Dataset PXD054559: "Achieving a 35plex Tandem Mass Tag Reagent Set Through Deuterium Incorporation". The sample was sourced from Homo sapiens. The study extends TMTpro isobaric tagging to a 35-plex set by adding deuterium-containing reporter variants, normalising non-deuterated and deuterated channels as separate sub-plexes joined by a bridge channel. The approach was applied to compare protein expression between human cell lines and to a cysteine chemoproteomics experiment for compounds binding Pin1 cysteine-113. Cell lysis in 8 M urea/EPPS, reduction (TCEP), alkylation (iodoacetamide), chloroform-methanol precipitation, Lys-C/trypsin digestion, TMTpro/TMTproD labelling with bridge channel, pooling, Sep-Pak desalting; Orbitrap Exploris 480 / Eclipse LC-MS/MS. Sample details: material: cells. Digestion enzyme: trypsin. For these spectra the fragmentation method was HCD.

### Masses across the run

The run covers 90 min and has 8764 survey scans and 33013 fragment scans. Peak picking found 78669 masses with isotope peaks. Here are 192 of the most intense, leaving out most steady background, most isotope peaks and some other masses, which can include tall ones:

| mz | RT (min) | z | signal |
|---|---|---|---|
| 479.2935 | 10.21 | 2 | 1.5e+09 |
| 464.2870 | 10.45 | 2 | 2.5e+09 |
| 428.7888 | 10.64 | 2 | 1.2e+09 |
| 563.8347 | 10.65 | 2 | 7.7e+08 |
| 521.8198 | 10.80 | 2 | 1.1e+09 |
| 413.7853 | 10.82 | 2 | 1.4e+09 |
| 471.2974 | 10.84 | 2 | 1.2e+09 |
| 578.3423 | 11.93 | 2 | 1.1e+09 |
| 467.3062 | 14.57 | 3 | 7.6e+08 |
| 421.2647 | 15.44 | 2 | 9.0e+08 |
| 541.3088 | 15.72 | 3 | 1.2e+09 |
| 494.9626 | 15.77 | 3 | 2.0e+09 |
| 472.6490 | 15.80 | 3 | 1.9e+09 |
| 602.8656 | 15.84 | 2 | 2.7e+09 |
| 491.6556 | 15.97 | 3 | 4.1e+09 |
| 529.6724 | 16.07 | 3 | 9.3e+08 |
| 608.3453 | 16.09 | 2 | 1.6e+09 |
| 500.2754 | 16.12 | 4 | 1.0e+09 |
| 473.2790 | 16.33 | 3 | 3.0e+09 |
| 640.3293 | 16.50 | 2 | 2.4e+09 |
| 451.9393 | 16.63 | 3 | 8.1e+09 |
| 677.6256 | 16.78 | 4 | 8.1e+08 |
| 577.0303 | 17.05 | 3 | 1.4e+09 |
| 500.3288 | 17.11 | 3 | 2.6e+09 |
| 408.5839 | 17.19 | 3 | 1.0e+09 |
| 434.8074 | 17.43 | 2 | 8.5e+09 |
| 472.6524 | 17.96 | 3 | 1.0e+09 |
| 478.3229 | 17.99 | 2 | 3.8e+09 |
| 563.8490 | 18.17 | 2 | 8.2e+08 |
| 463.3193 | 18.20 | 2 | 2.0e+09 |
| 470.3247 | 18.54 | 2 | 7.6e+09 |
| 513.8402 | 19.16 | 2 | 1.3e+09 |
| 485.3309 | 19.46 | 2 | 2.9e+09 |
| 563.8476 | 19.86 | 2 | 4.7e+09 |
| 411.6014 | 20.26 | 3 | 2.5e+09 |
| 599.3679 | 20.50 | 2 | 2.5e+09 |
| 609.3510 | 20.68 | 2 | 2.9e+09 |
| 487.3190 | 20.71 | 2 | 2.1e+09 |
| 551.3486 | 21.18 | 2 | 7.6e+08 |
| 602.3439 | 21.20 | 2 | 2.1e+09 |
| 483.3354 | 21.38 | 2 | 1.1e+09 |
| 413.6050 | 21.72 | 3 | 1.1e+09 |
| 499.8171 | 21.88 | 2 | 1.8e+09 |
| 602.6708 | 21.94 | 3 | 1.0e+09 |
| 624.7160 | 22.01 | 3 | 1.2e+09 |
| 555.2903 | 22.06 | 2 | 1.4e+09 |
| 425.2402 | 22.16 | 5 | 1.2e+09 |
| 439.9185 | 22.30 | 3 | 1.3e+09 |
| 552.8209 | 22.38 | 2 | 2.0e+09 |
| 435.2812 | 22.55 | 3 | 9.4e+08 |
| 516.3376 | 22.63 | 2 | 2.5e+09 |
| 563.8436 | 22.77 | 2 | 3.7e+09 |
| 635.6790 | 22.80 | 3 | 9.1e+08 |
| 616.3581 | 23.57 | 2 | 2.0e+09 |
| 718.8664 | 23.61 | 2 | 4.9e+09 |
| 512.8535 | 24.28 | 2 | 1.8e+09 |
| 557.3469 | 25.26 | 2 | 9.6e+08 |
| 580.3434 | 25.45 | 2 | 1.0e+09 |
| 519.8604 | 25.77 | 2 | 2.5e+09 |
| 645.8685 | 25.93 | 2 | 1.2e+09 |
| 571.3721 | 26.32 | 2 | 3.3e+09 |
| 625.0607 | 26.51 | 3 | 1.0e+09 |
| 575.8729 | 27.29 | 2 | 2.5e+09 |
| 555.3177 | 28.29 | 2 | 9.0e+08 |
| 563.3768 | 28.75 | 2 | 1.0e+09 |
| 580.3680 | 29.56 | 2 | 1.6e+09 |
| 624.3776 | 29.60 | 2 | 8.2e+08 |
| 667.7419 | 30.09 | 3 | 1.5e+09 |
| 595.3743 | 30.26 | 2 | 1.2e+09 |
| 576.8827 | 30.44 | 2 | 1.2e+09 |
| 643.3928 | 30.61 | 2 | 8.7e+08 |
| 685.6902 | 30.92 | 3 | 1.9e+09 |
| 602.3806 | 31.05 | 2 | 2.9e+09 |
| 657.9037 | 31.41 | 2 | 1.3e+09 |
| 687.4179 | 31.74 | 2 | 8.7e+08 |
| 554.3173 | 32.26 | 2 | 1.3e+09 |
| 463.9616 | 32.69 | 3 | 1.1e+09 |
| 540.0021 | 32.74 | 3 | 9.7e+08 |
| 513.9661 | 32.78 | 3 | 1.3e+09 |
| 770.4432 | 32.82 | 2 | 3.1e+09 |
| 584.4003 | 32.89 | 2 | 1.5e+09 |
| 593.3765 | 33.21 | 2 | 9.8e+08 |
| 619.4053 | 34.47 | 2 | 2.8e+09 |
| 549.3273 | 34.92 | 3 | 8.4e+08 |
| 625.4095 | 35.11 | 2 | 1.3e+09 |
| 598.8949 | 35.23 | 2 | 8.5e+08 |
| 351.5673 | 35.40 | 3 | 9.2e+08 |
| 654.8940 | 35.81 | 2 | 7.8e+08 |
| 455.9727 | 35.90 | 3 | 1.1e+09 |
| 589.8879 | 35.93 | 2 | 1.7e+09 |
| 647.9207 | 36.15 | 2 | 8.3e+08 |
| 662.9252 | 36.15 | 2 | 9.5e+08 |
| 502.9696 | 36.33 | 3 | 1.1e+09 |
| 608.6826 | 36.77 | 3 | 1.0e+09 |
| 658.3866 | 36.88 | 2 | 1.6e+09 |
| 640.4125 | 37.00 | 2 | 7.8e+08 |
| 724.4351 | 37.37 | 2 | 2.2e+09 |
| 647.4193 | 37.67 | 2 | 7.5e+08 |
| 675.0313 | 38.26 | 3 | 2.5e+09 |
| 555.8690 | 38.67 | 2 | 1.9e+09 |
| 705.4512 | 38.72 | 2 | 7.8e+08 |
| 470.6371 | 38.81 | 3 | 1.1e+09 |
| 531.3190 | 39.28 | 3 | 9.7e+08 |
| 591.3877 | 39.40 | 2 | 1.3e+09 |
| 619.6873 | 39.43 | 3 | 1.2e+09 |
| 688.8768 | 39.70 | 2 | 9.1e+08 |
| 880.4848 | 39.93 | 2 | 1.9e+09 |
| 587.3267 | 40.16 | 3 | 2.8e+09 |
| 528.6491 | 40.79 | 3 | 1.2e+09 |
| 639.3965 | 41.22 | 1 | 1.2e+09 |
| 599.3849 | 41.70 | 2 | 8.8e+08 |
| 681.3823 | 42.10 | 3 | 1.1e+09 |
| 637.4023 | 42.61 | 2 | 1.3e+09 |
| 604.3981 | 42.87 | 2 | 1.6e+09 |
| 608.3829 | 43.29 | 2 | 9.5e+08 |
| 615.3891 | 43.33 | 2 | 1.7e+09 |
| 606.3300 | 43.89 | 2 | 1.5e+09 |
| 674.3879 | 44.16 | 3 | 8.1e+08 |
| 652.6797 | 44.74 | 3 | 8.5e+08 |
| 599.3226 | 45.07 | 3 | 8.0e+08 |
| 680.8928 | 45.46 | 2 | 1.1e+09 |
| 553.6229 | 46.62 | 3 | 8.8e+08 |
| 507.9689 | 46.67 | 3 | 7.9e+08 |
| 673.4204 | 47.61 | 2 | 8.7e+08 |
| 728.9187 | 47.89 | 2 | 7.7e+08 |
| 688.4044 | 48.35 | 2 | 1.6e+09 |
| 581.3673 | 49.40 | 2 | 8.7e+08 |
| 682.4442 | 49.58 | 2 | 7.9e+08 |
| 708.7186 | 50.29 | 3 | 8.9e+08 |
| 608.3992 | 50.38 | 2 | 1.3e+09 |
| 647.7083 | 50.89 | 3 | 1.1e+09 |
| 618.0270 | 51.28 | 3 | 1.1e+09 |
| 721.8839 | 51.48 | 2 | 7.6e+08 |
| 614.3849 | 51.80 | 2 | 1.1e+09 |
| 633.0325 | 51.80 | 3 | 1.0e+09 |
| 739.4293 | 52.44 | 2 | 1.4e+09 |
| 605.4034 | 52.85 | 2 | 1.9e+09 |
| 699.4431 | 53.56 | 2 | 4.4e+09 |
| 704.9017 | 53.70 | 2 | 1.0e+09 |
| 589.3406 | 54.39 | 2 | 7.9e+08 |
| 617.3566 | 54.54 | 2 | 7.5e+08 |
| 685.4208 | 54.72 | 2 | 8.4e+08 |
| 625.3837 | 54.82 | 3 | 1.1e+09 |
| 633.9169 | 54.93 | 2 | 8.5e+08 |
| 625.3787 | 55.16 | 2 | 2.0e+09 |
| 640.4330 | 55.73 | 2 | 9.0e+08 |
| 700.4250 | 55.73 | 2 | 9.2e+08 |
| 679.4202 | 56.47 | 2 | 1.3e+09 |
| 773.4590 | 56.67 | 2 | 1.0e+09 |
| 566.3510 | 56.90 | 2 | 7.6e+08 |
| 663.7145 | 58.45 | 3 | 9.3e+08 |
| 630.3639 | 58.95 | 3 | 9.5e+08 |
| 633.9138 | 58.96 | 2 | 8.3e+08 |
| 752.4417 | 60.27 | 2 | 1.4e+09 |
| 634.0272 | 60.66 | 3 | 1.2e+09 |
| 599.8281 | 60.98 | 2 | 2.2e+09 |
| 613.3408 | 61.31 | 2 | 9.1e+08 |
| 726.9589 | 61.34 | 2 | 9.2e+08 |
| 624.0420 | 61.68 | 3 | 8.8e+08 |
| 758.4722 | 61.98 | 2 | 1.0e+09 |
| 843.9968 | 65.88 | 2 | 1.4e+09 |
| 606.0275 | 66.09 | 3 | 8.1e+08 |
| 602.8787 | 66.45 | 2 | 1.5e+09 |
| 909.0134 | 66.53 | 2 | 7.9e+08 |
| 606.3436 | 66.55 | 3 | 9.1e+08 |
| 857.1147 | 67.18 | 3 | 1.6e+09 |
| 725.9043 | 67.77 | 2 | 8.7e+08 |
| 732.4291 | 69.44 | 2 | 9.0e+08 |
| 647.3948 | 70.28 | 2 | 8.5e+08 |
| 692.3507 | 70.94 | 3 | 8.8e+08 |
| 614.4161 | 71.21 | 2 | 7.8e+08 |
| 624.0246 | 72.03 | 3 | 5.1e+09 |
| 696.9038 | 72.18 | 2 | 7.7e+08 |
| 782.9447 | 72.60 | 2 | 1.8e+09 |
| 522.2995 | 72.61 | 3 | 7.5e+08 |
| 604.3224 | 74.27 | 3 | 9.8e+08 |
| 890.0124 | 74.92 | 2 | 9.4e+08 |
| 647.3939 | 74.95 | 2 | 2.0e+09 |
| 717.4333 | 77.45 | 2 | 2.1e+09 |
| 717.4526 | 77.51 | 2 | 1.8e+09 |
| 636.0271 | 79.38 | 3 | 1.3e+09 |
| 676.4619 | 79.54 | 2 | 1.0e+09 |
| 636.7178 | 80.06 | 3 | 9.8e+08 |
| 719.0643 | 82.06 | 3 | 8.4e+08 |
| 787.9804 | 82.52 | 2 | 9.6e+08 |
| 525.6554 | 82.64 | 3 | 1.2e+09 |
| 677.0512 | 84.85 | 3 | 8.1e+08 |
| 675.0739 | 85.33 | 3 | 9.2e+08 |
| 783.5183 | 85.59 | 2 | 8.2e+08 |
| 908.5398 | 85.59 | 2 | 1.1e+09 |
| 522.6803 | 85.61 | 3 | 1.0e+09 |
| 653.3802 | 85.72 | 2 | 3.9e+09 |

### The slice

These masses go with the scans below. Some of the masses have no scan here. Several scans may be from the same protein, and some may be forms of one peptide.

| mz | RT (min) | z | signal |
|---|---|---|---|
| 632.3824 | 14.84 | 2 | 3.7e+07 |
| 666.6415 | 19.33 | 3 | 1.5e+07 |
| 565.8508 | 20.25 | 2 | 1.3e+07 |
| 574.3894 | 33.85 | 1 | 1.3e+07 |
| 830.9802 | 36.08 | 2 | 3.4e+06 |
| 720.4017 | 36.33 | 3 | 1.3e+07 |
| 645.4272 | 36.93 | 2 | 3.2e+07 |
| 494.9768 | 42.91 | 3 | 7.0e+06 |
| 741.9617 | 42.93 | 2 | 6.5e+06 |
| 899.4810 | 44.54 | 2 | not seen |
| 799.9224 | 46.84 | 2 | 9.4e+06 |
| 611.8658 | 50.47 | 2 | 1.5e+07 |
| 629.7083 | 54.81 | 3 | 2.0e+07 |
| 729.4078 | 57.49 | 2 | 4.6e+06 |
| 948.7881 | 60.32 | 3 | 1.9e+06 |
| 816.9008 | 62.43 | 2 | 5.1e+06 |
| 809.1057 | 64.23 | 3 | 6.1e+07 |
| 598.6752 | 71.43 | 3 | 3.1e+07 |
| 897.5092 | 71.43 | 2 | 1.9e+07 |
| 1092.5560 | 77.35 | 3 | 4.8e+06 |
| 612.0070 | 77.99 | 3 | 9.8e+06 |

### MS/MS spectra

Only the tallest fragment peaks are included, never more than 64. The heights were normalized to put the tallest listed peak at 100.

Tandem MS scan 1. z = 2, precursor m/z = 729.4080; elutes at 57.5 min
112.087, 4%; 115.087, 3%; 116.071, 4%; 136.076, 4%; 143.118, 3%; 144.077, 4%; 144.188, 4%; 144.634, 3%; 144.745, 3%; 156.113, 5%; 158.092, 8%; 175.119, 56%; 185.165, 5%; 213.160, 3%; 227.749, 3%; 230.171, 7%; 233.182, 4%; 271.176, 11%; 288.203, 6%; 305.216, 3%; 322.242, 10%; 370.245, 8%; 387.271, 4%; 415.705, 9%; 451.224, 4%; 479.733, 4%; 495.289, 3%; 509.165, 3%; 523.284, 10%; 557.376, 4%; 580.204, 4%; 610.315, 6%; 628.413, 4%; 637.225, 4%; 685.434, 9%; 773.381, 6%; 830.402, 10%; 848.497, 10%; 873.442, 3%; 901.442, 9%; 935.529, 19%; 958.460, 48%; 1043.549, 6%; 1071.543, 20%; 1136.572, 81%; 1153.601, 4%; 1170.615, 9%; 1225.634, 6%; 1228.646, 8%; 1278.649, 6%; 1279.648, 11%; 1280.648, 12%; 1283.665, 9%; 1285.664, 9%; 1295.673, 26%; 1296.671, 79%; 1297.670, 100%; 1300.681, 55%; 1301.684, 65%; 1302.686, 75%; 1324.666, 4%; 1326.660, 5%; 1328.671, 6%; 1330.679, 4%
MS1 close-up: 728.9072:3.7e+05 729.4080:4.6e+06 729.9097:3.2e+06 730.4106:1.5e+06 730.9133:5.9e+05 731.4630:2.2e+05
Labelled peaks:
y1 +R: 175.119
y2 +L: 288.203
y3 +V: 387.271
y5 +GI: 557.376
y6 +A: 628.413
y7 +G: 685.434
y8 +Y: 848.497
y9 +S: 935.529
b1 +[TMTpro]-W[Dioxidation]: 523.284
b2 +S: 610.315
b3 +Y: 773.381
b4 +G: 830.402
b5 +A: 901.442
b6 +G: 958.460
b7 +I: 1071.543
b8 +V: 1170.615
y1-NH3: 158.092
y2-NH3: 271.176
y3-NH3: 370.245
a1: 495.289
a5: 873.442
a7: 1043.549
R-NH3 immonium: 112.087
Y immonium: 136.076
intact tag: 305.216
Peptide matches: {"[TMTpro]-W[Dioxidation]SYGAGIVLR": "90%"}
Protein: Sorting and assembly machinery component 50 homolog (SAMM50, Q9Y512)

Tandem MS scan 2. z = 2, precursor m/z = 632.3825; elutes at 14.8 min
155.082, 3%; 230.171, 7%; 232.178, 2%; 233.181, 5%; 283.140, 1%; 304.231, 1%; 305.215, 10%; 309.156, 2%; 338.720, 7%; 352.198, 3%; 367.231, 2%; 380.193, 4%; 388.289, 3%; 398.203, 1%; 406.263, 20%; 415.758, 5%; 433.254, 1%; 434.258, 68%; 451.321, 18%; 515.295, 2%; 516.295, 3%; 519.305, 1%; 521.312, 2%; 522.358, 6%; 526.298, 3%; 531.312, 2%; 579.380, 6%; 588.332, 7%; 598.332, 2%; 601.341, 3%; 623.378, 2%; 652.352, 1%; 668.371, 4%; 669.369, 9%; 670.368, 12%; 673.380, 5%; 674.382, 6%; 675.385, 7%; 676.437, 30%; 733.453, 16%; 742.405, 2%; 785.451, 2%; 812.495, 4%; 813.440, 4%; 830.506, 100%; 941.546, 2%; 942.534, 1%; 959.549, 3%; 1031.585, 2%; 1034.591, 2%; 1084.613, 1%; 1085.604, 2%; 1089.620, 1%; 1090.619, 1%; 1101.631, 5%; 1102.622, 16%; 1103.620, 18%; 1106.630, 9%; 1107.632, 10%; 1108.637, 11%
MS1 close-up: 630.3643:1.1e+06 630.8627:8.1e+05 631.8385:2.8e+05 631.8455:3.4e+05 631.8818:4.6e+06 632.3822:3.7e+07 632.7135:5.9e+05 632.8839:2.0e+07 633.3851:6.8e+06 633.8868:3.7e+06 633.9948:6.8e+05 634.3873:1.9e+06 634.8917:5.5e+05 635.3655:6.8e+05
Labelled peaks:
y1 +K[TMTpro]: 451.321
y2 +A: 522.358
y3 +G: 579.380
y4 +P: 676.437
y4^2: 338.720
y5 +G: 733.453
y5^2: 367.231
y6 +P: 830.506
y6^2: 415.758
b1 +[TMTpro]-E: 434.258
b2 +P: 531.312
b3 +G: 588.332
b5 +PG: 742.405
b6 +A: 813.440
a1: 406.263
a6: 785.451
precursor-H2O^2: 623.378
PG internal: 155.082
GPGA internal: 283.140
PGPG internal: 309.156
PGPGA internal: 380.193
intact tag: 305.215
Peptide matches: {"[TMTpro]-EPGPGAK[TMTpro]": "99%"}
Protein: Thyroid receptor-interacting protein 6 (TRIP6, Q15654)

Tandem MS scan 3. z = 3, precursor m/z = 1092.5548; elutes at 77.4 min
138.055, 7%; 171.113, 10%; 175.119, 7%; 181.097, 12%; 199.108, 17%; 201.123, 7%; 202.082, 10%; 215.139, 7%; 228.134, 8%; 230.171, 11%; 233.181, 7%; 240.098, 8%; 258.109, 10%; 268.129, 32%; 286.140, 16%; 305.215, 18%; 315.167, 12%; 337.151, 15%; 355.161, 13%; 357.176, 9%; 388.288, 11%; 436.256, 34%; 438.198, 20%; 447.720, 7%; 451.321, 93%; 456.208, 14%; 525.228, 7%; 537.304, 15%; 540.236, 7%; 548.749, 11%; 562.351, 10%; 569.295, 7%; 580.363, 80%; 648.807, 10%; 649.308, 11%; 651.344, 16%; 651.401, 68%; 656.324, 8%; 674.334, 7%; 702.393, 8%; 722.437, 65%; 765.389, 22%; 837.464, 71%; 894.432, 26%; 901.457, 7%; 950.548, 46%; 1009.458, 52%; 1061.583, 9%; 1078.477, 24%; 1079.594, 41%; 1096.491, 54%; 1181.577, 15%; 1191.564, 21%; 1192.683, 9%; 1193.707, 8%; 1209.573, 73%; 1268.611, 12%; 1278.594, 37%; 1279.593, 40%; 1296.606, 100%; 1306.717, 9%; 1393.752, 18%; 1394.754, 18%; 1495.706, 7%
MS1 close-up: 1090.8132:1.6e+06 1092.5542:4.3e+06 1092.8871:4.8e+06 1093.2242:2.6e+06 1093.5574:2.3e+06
Labelled peaks:
y1 +K[TMTpro]: 451.321
y2 +E: 580.363
y3 +A: 651.401
y4 +A: 722.437
y5 +D: 837.464
y6 +L: 950.548
y7 +E: 1079.594
y8 +L: 1192.683
y9 +N: 1306.717
y10 +S: 1393.752
b1 +[TMTpro]-M: 436.256
b2 +T: 537.304
b3 +N: 651.344
b4 +N: 765.389
b5 +E: 894.432
b6 +D: 1009.458
b7 +S: 1096.491
b8 +L: 1209.573
b9 +S: 1296.606
y2-H2O: 562.351
y7-H2O: 1061.583
b7-H2O: 1078.477
b8-H2O: 1191.564
b9-H2O: 1278.594
a8: 1181.577
a9: 1268.611
PT-CO internal: 171.113
PT-H2O internal: 181.097
PT internal: 199.108
SL internal: 201.123
SN internal: 202.082
TL internal: 215.139
NL internal: 228.134
DAA internal: 258.109
SPT-H2O internal: 268.129
SPT internal: 286.140
LSN internal: 315.167
NLE internal: 357.176
intact tag: 305.215
b9-H2O 13C: 1279.593
y10 13C: 1394.754
Peptide matches: {"[TMTpro]-MTNNEDSLSPTSSTLSNLELDAAEK[TMTpro]": "99%"}
Protein: Myocardin-related transcription factor B (MRTFB, Q9ULH7)

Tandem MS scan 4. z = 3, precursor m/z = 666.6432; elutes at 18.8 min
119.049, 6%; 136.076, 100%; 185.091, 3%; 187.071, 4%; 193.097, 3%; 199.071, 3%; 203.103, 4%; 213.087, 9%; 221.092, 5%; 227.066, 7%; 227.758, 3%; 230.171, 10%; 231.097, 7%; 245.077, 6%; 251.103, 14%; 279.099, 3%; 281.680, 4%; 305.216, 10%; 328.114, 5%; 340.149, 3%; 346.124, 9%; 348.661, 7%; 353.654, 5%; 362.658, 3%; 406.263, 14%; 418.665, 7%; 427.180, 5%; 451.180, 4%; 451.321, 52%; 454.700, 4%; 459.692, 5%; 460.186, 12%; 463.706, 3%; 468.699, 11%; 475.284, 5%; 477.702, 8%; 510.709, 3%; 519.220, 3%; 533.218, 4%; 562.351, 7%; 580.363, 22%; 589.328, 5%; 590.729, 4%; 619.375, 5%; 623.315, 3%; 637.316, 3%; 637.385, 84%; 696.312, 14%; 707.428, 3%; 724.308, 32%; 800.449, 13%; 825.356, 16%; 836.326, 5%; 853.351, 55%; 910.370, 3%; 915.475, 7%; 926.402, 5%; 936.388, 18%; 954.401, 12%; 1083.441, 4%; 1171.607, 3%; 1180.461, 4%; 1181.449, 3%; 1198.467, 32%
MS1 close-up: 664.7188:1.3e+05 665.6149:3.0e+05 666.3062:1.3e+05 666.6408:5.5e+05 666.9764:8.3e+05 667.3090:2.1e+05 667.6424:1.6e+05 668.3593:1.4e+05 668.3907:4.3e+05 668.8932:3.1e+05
Labelled peaks: -
Peptide matches: unknown

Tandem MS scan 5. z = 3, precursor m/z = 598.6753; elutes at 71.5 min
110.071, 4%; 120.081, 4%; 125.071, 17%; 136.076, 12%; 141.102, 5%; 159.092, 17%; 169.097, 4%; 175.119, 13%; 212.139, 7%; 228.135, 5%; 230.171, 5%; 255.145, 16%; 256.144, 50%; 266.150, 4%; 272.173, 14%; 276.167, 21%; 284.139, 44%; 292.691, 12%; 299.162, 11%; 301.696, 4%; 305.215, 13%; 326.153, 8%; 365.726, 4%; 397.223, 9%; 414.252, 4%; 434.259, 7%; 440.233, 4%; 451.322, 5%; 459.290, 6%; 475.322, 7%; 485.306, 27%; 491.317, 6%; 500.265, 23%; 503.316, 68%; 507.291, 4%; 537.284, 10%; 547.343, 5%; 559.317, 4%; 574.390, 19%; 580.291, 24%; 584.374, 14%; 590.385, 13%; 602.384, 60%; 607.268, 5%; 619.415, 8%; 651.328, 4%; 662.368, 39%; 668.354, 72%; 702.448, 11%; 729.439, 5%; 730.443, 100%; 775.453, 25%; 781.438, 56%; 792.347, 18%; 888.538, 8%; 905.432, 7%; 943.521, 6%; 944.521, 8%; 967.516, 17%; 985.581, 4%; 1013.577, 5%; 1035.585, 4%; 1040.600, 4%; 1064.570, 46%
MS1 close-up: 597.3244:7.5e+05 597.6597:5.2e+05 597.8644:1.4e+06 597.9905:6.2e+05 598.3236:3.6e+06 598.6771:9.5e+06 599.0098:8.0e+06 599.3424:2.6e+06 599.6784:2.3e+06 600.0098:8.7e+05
Labelled peaks:
y1 +R: 175.119
y2 +P: 272.173
y4 +PM: 500.265
y5^2 +P: 299.162
y6 +A: 668.354
y7 +I: 781.438
y8 +W: 967.516
y9 +P: 1064.570
b2 +[TMTpro]-PT: 503.316
b3 +V: 602.384
b4 +Q: 730.443
b6 +PW: 1013.577
y2-NH3: 255.145
y5-NH3: 580.291
y6-NH3: 651.328
b2-H2O: 485.306
b3-H2O: 584.374
a2: 475.322
a3: 574.390
a4: 702.448
a6: 985.581
AP-CO internal: 141.102
AP internal: 169.097
VQ internal: 228.135
PW-CO internal: 256.144
APP internal: 266.150
PW internal: 284.139
PPM internal: 326.153
PWI internal: 397.223
PWIAPP internal: 662.368
W immonium: 159.092
intact tag: 305.215
Peptide matches: {"[TMTpro]-PTVQPWIAPPMPR": "99%"}
Protein: Mitotic checkpoint serine/threonine-protein kinase BUB1 beta (BUB1B, O60566)

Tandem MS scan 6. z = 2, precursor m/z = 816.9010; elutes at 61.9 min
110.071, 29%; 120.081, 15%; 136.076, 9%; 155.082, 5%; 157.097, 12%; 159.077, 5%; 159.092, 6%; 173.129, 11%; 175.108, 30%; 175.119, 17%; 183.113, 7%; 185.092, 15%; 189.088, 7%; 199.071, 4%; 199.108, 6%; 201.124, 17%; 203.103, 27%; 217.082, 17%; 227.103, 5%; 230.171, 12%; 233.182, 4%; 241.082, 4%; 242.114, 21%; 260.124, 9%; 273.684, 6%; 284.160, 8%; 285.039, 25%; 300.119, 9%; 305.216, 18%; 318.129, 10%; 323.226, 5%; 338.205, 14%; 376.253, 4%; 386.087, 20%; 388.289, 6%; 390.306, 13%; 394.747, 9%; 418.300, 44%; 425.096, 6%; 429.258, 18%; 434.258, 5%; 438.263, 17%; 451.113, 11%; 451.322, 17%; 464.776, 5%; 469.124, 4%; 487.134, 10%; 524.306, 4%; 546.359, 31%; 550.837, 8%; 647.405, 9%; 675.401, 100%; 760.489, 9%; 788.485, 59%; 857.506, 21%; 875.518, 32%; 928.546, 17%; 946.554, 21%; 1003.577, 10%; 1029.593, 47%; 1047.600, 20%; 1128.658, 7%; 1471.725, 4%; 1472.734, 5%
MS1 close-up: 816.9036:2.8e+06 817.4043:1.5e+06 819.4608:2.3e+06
Labelled peaks:
y2 +DC[Trioxidation]: 285.039
y3 +T: 386.087
y4 +T: 487.134
b1 +[TMTpro]-I: 418.300
b2 +Q: 546.359
b3 +E: 675.401
b4 +L: 788.485
b5 +S: 875.518
b6 +A: 946.554
b7 +T: 1047.600
y4-H2O: 469.124
b5-H2O: 857.506
b6-H2O: 928.546
b7-H2O: 1029.593
b8-H2O: 1128.658
a1: 390.306
a3: 647.405
a4: 760.489
SA internal: 159.077
LS-CO internal: 173.129
TT-CO internal: 175.108
LS-H2O internal: 183.113
TT-H2O internal: 185.092
TD-CO internal: 189.088
TD-H2O internal: 199.071
LS internal: 201.124
TT internal: 203.103
TD internal: 217.082
SAT-H2O internal: 242.114
SAT internal: 260.124
TTD-H2O internal: 300.119
TTD internal: 318.129
intact tag: 305.216
Peptide matches: {"[TMTpro]-IQELSATVTTDC[Trioxidation]": "75%", "anything else": "25%"}
Protein: Thyroid receptor-interacting protein 6 (TRIP6, Q15654), if the peptide is right

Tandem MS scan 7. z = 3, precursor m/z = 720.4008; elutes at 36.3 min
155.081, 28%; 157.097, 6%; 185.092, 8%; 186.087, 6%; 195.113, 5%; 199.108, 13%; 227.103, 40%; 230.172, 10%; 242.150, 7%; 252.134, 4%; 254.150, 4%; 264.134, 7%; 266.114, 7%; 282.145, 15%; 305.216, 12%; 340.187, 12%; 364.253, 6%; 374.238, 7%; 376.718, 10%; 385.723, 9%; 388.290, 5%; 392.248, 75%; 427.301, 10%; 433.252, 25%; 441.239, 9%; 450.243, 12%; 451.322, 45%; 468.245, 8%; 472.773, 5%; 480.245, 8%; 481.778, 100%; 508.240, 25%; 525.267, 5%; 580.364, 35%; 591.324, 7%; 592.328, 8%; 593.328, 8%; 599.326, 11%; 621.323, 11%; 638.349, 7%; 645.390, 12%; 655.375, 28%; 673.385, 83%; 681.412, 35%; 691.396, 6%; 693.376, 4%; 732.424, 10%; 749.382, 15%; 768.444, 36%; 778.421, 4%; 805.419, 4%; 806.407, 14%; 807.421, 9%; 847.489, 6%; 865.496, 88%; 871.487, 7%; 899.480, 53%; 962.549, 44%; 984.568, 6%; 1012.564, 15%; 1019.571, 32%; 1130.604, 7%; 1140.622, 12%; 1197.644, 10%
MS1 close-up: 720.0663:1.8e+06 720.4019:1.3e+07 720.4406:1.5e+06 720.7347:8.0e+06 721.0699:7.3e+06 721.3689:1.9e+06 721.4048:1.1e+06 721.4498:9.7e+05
Labelled peaks:
y1 +K[TMTpro]: 451.322
y2 +E: 580.364
y3 +T: 681.412
y4 +S: 768.444
y5 +P: 865.496
y5^2: 433.252
y6 +P: 962.549
y6^2: 481.778
y7 +G: 1019.571
b1 +[TMTpro]-S: 392.248
b4 +PPS: 673.385
b6 +PE: 899.480
b7 +L: 1012.564
b8 +Q: 1140.622
b9 +G: 1197.644
y5-H2O: 847.489
y6-H2O^2: 472.773
y8-NH3: 1130.604
y12-H2O^2: 778.421
b4-H2O: 655.375
a1: 364.253
a4: 645.390
a6: 871.487
a7: 984.568
GP internal: 155.081
PS-CO internal: 157.097
PS internal: 185.092
QG internal: 186.087
PP internal: 195.113
PE-CO internal: 199.108
PE internal: 227.103
LQ internal: 242.150
GPP internal: 252.134
PPS-H2O internal: 264.134
PPS internal: 282.145
PEL internal: 340.187
PELQ internal: 468.245
PPSPE internal: 508.240
PELQG internal: 525.267
PPSPEL internal: 621.323
intact tag: 305.216
Peptide matches: {"[TMTpro]-SPPSPELQGPPSTEK[TMTpro]": "99%"}
Protein: Bcl-2-like protein 12 (BCL2L12, Q9HB09)

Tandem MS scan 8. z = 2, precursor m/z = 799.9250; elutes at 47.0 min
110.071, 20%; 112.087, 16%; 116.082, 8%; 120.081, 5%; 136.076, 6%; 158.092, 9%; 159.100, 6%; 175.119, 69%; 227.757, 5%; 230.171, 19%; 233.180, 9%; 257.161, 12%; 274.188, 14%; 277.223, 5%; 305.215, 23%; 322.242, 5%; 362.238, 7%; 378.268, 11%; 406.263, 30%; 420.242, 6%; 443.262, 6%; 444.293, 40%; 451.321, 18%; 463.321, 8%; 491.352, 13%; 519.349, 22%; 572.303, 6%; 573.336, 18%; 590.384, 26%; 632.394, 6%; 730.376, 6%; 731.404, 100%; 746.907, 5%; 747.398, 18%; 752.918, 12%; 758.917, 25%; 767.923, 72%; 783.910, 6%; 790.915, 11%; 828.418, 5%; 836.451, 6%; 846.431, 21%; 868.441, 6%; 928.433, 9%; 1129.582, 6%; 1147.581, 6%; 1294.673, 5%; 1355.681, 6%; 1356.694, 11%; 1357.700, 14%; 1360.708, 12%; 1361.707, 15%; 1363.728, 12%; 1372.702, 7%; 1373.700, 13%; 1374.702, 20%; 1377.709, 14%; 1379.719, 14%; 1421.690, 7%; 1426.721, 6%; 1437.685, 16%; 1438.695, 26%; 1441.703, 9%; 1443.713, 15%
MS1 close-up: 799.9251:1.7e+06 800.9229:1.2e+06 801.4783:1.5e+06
Labelled peaks: -
Peptide matches: none found

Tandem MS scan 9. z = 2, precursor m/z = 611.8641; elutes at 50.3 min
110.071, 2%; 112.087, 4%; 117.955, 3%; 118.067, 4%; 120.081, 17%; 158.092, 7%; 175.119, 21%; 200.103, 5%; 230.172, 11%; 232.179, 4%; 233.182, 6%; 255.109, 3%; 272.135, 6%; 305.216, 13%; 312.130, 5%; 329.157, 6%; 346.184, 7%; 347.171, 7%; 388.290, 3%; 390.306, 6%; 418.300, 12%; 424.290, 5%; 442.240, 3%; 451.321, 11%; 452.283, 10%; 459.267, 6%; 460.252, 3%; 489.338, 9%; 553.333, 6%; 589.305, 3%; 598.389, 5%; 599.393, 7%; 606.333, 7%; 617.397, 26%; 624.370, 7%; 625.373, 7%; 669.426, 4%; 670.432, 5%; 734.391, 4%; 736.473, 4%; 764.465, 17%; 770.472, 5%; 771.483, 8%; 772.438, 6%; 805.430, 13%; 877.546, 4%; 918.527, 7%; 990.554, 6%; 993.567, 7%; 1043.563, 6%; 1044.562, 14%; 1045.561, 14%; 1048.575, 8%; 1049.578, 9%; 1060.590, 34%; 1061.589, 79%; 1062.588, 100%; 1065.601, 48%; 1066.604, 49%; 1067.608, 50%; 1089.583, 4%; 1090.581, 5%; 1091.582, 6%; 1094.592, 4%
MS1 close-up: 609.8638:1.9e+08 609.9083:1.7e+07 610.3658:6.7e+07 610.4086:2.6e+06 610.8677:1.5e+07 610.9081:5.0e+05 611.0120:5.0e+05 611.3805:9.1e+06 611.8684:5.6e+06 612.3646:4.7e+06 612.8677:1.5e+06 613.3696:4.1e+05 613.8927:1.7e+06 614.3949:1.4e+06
Labelled peaks:
y1 +R: 175.119
y3 +GN: 346.184
y4 +I: 459.267
y5 +F: 606.333
y6 +Q: 734.391
y7 +A: 805.430
b1 +[TMTpro]-L: 418.300
b2 +A: 489.338
b3 +Q: 617.397
b4 +F: 764.465
b5 +I: 877.546
y1-NH3: 158.092
y2-NH3: 272.135
y3-NH3: 329.157
y4-NH3: 442.240
y5-NH3: 589.305
b3-H2O: 599.393
a1: 390.306
AQF internal: 347.171
AQFI internal: 460.252
R-NH3 immonium: 112.087
F immonium: 120.081
intact tag: 305.216
Peptide matches: {"[TMTpro]-LAQFIGNR": "99%"}
Protein: Nucleolar protein 56 (NOP56, O00567)

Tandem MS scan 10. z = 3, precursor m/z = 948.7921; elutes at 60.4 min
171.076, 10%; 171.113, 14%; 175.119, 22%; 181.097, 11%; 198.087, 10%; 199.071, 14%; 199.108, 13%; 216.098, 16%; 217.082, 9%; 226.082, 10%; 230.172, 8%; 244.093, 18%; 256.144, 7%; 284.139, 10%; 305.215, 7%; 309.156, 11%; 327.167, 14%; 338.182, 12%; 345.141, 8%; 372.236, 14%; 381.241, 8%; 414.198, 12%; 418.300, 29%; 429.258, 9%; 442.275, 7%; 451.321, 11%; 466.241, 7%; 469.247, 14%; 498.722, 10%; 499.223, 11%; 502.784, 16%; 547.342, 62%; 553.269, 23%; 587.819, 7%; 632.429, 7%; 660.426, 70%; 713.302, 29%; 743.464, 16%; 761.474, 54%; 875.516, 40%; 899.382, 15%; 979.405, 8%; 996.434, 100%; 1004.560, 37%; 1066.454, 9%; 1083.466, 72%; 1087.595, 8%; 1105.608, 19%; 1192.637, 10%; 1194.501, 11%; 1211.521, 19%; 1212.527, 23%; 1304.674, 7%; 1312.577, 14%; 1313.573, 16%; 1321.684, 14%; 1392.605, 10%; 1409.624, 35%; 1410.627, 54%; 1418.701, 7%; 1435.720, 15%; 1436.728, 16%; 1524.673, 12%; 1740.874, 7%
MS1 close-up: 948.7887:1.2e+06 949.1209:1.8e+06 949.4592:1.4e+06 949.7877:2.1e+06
Labelled peaks:
y1 +R: 175.119
y2 +Y: 338.182
y3 +Q: 466.241
y4 +S: 553.269
y5 +C[Carbamidomethyl]: 713.302
y6 +W: 899.382
y7 +P: 996.434
y7^2: 498.722
y8 +S: 1083.466
y9 +Q: 1211.521
y10 +T: 1312.577
y11 +P: 1409.624
b1 +[TMTpro]-L: 418.300
b2 +E: 547.342
b3 +L: 660.426
b4 +T: 761.474
b5 +N: 875.516
b6 +E: 1004.560
b7 +T: 1105.608
b8 +S: 1192.637
b9 +E: 1321.684
b10 +N: 1435.720
y7-NH3: 979.405
y9-NH3: 1194.501
y11-NH3: 1392.605
b4-H2O: 743.464
b7-H2O: 1087.595
b10-NH3: 1418.701
a3: 632.429
PT-CO internal: 171.113
PT-H2O internal: 181.097
TN-H2O internal: 198.087
SE-H2O internal: 199.071
PT internal: 199.108
TN internal: 216.098
SE internal: 217.082
NE-H2O internal: 226.082
NE internal: 244.093
PW-CO internal: 256.144
PW internal: 284.139
PTQ-H2O internal: 309.156
PTQ internal: 327.167
TNE internal: 345.141
PTQS internal: 414.198
intact tag: 305.215
y7^2 13C: 499.223
y9 13C: 1212.527
y10 13C: 1313.573
y11 13C: 1410.627
b10 13C: 1436.728
Peptide matches: {"[TMTpro]-LELTNETSENPTQSPWC[Carbamidomethyl]SQYR": "99%"}
Protein: Mitotic checkpoint serine/threonine-protein kinase BUB1 beta (BUB1B, O60566)

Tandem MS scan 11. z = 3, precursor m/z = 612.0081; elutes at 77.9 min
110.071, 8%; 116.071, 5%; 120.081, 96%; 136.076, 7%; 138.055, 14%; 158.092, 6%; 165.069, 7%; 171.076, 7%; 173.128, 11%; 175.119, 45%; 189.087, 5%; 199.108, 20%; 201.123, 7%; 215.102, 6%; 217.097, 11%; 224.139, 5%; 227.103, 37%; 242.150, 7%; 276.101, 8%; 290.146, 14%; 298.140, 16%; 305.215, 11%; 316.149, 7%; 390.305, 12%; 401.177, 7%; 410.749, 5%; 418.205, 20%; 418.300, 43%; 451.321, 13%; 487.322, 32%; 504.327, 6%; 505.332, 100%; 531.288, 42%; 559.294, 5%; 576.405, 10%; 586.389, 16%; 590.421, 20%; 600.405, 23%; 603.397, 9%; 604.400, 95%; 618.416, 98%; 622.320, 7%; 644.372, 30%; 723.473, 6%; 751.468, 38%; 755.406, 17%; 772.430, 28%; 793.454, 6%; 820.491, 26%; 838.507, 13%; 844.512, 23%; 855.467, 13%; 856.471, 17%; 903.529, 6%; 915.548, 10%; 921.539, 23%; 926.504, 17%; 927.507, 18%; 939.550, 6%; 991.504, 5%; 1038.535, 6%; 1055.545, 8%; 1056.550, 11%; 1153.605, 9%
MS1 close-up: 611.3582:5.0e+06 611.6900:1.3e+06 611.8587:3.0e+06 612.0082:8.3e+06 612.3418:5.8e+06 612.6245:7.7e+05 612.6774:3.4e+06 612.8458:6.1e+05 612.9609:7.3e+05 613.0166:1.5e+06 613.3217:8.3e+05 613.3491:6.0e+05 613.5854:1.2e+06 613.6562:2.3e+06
Labelled peaks:
y1 +R: 175.119
y2 +D: 290.146
y3 +Q: 418.205
y4 +L: 531.288
y5 +L: 644.372
y6 +Q: 772.430
b1 +[TMTpro]-I: 418.300
b2 +S: 505.332
b3 +L: 618.416
b5 +PE: 844.512
b6 +A: 915.548
y1-NH3: 158.092
y3-NH3: 401.177
y6-NH3: 755.406
y7-CH4SO: 855.467
y8-CH4SO: 926.504
y9-CH4SO: 1055.545
b2-H2O: 487.322
b3-H2O: 600.405
a1: 390.305
a3: 590.421
SL-CO internal: 173.128
PE-CO internal: 199.108
SL internal: 201.123
PE internal: 227.103
QL internal: 242.150
M[Oxidation]Q internal: 276.101
PEA internal: 298.140
intact tag: 305.215
y8-CH4SO 13C: 927.507
Peptide matches: {"[TMTpro]-ISLPEAM[Oxidation]QLLQDR": "99%"}
Protein: Pre-rRNA-processing protein TSR1 homolog (TSR1, Q2NL82)

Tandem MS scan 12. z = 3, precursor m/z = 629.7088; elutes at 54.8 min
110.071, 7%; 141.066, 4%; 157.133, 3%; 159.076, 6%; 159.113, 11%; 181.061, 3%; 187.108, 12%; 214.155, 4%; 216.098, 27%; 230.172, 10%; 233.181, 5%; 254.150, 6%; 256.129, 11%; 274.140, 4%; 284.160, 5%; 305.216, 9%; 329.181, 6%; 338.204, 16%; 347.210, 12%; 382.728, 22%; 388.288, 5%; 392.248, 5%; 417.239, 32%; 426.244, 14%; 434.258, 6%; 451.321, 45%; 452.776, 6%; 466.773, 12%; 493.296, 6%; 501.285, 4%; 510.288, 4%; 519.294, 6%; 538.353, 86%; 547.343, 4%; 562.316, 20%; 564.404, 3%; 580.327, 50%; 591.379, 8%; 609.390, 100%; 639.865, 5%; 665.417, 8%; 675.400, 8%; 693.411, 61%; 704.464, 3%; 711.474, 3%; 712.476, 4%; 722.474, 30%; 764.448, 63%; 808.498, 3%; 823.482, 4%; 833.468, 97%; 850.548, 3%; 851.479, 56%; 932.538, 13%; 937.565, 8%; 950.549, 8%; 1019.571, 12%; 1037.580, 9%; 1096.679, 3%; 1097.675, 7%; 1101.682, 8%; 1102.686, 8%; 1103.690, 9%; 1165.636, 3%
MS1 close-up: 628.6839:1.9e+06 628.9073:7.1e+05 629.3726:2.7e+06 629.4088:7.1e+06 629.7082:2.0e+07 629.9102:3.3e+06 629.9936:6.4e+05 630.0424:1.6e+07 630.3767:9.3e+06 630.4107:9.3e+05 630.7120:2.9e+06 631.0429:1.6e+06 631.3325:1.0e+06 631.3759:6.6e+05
Labelled peaks:
y1 +K[TMTpro]: 451.321
y2 +S: 538.353
y3 +A: 609.390
y4 +L: 722.474
y6 +SQ: 937.565
b1 +[TMTpro]-S: 392.248
b2 +T: 493.296
b3 +S: 580.327
b4 +L: 693.411
b5 +A: 764.448
b6 +S: 851.479
b7 +V: 950.549
b8 +S: 1037.580
b9 +Q: 1165.636
y3-H2O: 591.379
y4-H2O: 704.464
b3-H2O: 562.316
b4-H2O: 675.400
b6-H2O: 833.468
b7-H2O: 932.538
b8-H2O: 1019.571
a4: 665.417
a6: 823.482
AS-H2O internal: 141.066
AS internal: 159.076
SV-CO internal: 159.113
SV internal: 187.108
SQ internal: 216.098
SVS-H2O internal: 256.129
SVS internal: 274.140
SQL internal: 329.181
intact tag: 305.216
Peptide matches: {"[TMTpro]-STSLASVSQLASK[TMTpro]": "99%"}
Protein: CDKN2A-interacting protein (CDKN2AIP, Q9NXV6)

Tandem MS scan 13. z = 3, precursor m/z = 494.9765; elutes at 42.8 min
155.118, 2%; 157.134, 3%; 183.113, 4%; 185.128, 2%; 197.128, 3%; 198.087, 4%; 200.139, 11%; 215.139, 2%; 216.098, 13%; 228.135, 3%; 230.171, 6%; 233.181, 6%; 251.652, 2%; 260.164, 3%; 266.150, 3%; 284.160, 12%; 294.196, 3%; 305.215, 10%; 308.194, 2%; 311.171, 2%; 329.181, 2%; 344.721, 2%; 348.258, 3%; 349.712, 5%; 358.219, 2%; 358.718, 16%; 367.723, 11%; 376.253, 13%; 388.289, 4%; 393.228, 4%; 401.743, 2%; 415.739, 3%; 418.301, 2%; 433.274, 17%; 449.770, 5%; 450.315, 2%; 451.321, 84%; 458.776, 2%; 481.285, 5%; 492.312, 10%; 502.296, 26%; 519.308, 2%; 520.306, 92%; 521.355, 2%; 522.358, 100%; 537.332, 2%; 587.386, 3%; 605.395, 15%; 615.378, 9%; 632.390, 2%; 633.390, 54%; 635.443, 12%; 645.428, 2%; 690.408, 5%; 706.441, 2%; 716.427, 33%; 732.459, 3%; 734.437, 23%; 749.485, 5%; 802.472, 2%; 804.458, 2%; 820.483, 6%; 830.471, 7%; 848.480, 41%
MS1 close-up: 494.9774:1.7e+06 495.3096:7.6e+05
Labelled peaks:
y1 +K[TMTpro]: 451.321
y2 +A: 522.358
y3 +L: 635.443
y4 +N: 749.485
b1 +[TMTpro]-A: 376.253
b2 +G: 433.274
b3 +S: 520.306
b4 +L: 633.390
b5 +T: 734.437
b6 +N: 848.480
y4-NH3: 732.459
b3-H2O: 502.296
b4-H2O: 615.378
b5-H2O: 716.427
b6-H2O: 830.471
a1: 348.258
a3: 492.312
a4: 605.395
a5: 706.441
a6: 820.483
LA-CO internal: 157.134
LA internal: 185.128
LT-H2O internal: 197.128
TN-H2O internal: 198.087
NL-CO internal: 200.139
LT internal: 215.139
TN internal: 216.098
NL internal: 228.135
LTN-H2O internal: 311.171
LTN internal: 329.181
intact tag: 305.215
Peptide matches: {"[TMTpro]-AGSLTNLAK[TMTpro]": "99%"}
Protein: Nucleolar protein 56 (NOP56, O00567)

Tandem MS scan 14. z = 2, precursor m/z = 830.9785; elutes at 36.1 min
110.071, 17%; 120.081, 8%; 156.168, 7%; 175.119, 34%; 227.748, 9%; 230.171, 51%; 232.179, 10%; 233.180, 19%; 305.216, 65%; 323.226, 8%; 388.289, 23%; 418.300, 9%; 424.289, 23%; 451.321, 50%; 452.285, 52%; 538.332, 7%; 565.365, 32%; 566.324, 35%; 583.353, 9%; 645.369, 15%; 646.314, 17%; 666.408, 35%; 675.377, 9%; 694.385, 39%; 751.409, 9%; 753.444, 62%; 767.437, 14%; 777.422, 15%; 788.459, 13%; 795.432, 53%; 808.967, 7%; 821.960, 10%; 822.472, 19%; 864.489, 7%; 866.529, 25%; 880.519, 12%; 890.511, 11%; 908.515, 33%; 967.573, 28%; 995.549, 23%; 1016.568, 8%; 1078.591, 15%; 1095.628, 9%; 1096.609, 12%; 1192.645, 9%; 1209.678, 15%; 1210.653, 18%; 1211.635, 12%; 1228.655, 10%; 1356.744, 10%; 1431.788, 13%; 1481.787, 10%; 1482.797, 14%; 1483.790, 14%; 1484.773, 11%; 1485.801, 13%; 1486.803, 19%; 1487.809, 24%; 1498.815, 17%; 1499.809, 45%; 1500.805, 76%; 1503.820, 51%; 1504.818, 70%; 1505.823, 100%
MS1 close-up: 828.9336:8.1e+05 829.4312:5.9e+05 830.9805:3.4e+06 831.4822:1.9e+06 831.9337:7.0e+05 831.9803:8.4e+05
Labelled peaks:
y1 +K[TMTpro]: 451.321
y2 +N: 565.365
y3 +T: 666.408
y4 +S: 753.444
y5 +L: 866.529
y6 +T: 967.573
y7 +Q: 1095.628
y8 +N: 1209.678
b1 +[TMTpro]-F: 452.285
b2 +N: 566.324
b3 +Q: 694.385
b4 +T: 795.432
b5 +L: 908.515
b6 +S: 995.549
b7 +T: 1096.609
b8 +N: 1210.653
b4-H2O: 777.422
b5-H2O: 890.511
b7-H2O: 1078.591
b8-H2O: 1192.645
a1: 424.289
a2: 538.332
a4: 767.437
a5: 880.519
precursor-NH3^2: 822.472
F immonium: 120.081
intact tag: 305.216
Peptide matches: {"[TMTpro]-FNQTLSTNK[TMTpro]": "99%"}
Protein: Protein ABHD18 (ABHD18, Q0P651)

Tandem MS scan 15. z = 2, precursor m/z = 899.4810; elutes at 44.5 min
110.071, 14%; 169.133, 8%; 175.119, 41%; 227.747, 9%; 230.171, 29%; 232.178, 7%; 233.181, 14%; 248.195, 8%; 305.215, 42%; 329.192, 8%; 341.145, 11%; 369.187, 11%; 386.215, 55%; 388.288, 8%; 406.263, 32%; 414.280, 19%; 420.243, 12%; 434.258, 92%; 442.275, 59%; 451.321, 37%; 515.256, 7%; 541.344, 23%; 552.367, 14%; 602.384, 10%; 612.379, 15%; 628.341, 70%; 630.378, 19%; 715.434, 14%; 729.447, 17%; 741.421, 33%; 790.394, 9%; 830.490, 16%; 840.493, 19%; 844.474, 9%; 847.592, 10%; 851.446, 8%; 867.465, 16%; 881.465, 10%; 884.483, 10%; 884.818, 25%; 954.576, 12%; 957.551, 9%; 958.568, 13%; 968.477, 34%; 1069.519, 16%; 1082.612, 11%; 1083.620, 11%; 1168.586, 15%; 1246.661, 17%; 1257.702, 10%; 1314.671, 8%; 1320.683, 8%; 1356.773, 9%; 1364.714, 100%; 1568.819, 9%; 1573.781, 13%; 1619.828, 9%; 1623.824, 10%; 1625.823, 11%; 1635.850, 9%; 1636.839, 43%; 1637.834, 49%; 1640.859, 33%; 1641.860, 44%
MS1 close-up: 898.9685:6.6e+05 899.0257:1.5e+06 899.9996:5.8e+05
Labelled peaks:
y1 +R: 175.119
y3 +PG: 329.192
y4 +G: 386.215
y5 +E: 515.256
y6 +L: 628.341
y9 +PQD: 968.477
y10 +T: 1069.519
y11 +V: 1168.586
y13 +PV: 1364.714
b1 +[TMTpro]-E: 434.258
b3 +PV: 630.378
b4 +V: 729.447
b5 +T: 830.490
y4-NH3: 369.187
a1: 406.263
a3: 602.384
PQD internal: 341.145
intact tag: 305.215
Peptide matches: {"[TMTpro]-EPVVTPQDLEGPGR": "90%"}
Protein: Microtubule-associated protein 1S (MAP1S, Q66K74)

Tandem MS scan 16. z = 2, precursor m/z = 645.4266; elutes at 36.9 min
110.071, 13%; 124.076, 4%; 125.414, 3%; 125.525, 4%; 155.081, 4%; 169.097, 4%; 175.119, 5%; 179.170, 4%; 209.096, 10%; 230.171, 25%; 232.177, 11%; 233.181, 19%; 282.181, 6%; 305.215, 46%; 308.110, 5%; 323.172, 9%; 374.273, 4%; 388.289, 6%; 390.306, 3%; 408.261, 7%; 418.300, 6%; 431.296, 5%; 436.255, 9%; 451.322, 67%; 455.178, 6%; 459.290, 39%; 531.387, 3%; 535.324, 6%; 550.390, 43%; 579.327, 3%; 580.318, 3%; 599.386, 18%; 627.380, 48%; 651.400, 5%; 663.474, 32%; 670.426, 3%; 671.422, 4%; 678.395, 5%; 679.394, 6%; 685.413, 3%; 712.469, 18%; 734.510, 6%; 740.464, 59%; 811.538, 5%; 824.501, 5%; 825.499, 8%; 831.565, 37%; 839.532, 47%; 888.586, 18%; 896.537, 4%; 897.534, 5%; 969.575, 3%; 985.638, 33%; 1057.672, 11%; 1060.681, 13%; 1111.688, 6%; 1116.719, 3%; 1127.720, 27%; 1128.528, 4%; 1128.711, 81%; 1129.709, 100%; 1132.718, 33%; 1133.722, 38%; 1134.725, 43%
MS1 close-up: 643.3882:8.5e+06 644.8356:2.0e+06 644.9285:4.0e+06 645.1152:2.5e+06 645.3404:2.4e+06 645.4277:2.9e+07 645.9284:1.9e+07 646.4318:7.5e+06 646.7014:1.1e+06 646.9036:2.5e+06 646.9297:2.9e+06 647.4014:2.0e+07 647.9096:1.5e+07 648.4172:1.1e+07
Labelled peaks:
y1 +K[TMTpro]: 451.322
y2 +V: 550.390
y3 +L: 663.474
y4 +A: 734.510
y5 +P: 831.565
y6 +G: 888.586
b2 +[TMTpro]-PG: 459.290
b4 +PA: 627.380
b5 +L: 740.464
b6 +V: 839.532
a1: 374.273
a2: 431.296
a4: 599.386
a5: 712.469
a6: 811.538
PAL internal: 282.181
intact tag: 305.215
Peptide matches: {"[TMTpro]-PGPALVK[TMTpro]": "99%"}
Protein: Myocardin-related transcription factor B (MRTFB, Q9ULH7) (or a close relative)

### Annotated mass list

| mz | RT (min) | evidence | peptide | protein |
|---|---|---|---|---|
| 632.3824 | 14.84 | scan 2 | [TMTpro]-EPGPGAK[TMTpro] | TRIP6 |
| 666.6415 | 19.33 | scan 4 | unassigned | - |
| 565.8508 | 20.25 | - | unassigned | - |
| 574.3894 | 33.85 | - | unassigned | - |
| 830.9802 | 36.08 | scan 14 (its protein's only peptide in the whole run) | [TMTpro]-FNQTLSTNK[TMTpro] | ABHD18 (rests on one peptide) |
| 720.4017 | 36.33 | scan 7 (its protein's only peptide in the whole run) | [TMTpro]-SPPSPELQGPPSTEK[TMTpro] | BCL2L12 (rests on one peptide) |
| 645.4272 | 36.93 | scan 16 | [TMTpro]-PGPALVK[TMTpro] | MRTFB (or a close relative) |
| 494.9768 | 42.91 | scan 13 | [TMTpro]-AGSLTNLAK[TMTpro] | NOP56 |
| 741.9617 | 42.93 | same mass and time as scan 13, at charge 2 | [TMTpro]-AGSLTNLAK[TMTpro] | NOP56 |
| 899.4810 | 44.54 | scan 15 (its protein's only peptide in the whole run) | [TMTpro]-EPVVTPQDLEGPGR | MAP1S (rests on one peptide) |
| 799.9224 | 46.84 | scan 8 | unassigned | - |
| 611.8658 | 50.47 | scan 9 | [TMTpro]-LAQFIGNR | NOP56 |
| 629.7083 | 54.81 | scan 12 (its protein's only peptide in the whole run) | [TMTpro]-STSLASVSQLASK[TMTpro] | CDKN2AIP (rests on one peptide) |
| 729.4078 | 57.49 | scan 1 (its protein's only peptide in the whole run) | [TMTpro]-W[Dioxidation]SYGAGIVLR | SAMM50 (rests on one peptide) |
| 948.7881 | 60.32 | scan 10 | [TMTpro]-LELTNETSENPTQSPWC[Carbamidomethyl]SQYR | BUB1B |
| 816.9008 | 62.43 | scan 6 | [TMTpro]-IQELSATVTTDC[Trioxidation] (uncertain) | TRIP6, if the peptide is right |
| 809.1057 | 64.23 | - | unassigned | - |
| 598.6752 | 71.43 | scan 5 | [TMTpro]-PTVQPWIAPPMPR | BUB1B |
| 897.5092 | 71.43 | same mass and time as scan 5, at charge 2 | [TMTpro]-PTVQPWIAPPMPR | BUB1B |
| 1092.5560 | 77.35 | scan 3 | [TMTpro]-MTNNEDSLSPTSSTLSNLELDAAEK[TMTpro] | MRTFB |
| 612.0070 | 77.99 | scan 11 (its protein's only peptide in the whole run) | [TMTpro]-ISLPEAM[Oxidation]QLLQDR | TSR1 (rests on one peptide) |

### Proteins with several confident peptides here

- Scans 3 and 16: 2 peptides of Myocardin-related transcription factor B (MRTFB, Q9ULH7). These scans cover residues 260-266 and 535-559 of its 1088 residues. 1 of the peptides could also come from a close relative.
- Scans 5 and 10: 2 peptides of Mitotic checkpoint serine/threonine-protein kinase BUB1 beta (BUB1B, O60566). These scans cover residues 290-302 and 707-727 of its 1050 residues.
- Scans 9 and 13: 2 peptides of Nucleolar protein 56 (NOP56, O00567). These scans cover residues 213-220 and 312-320 of its 594 residues.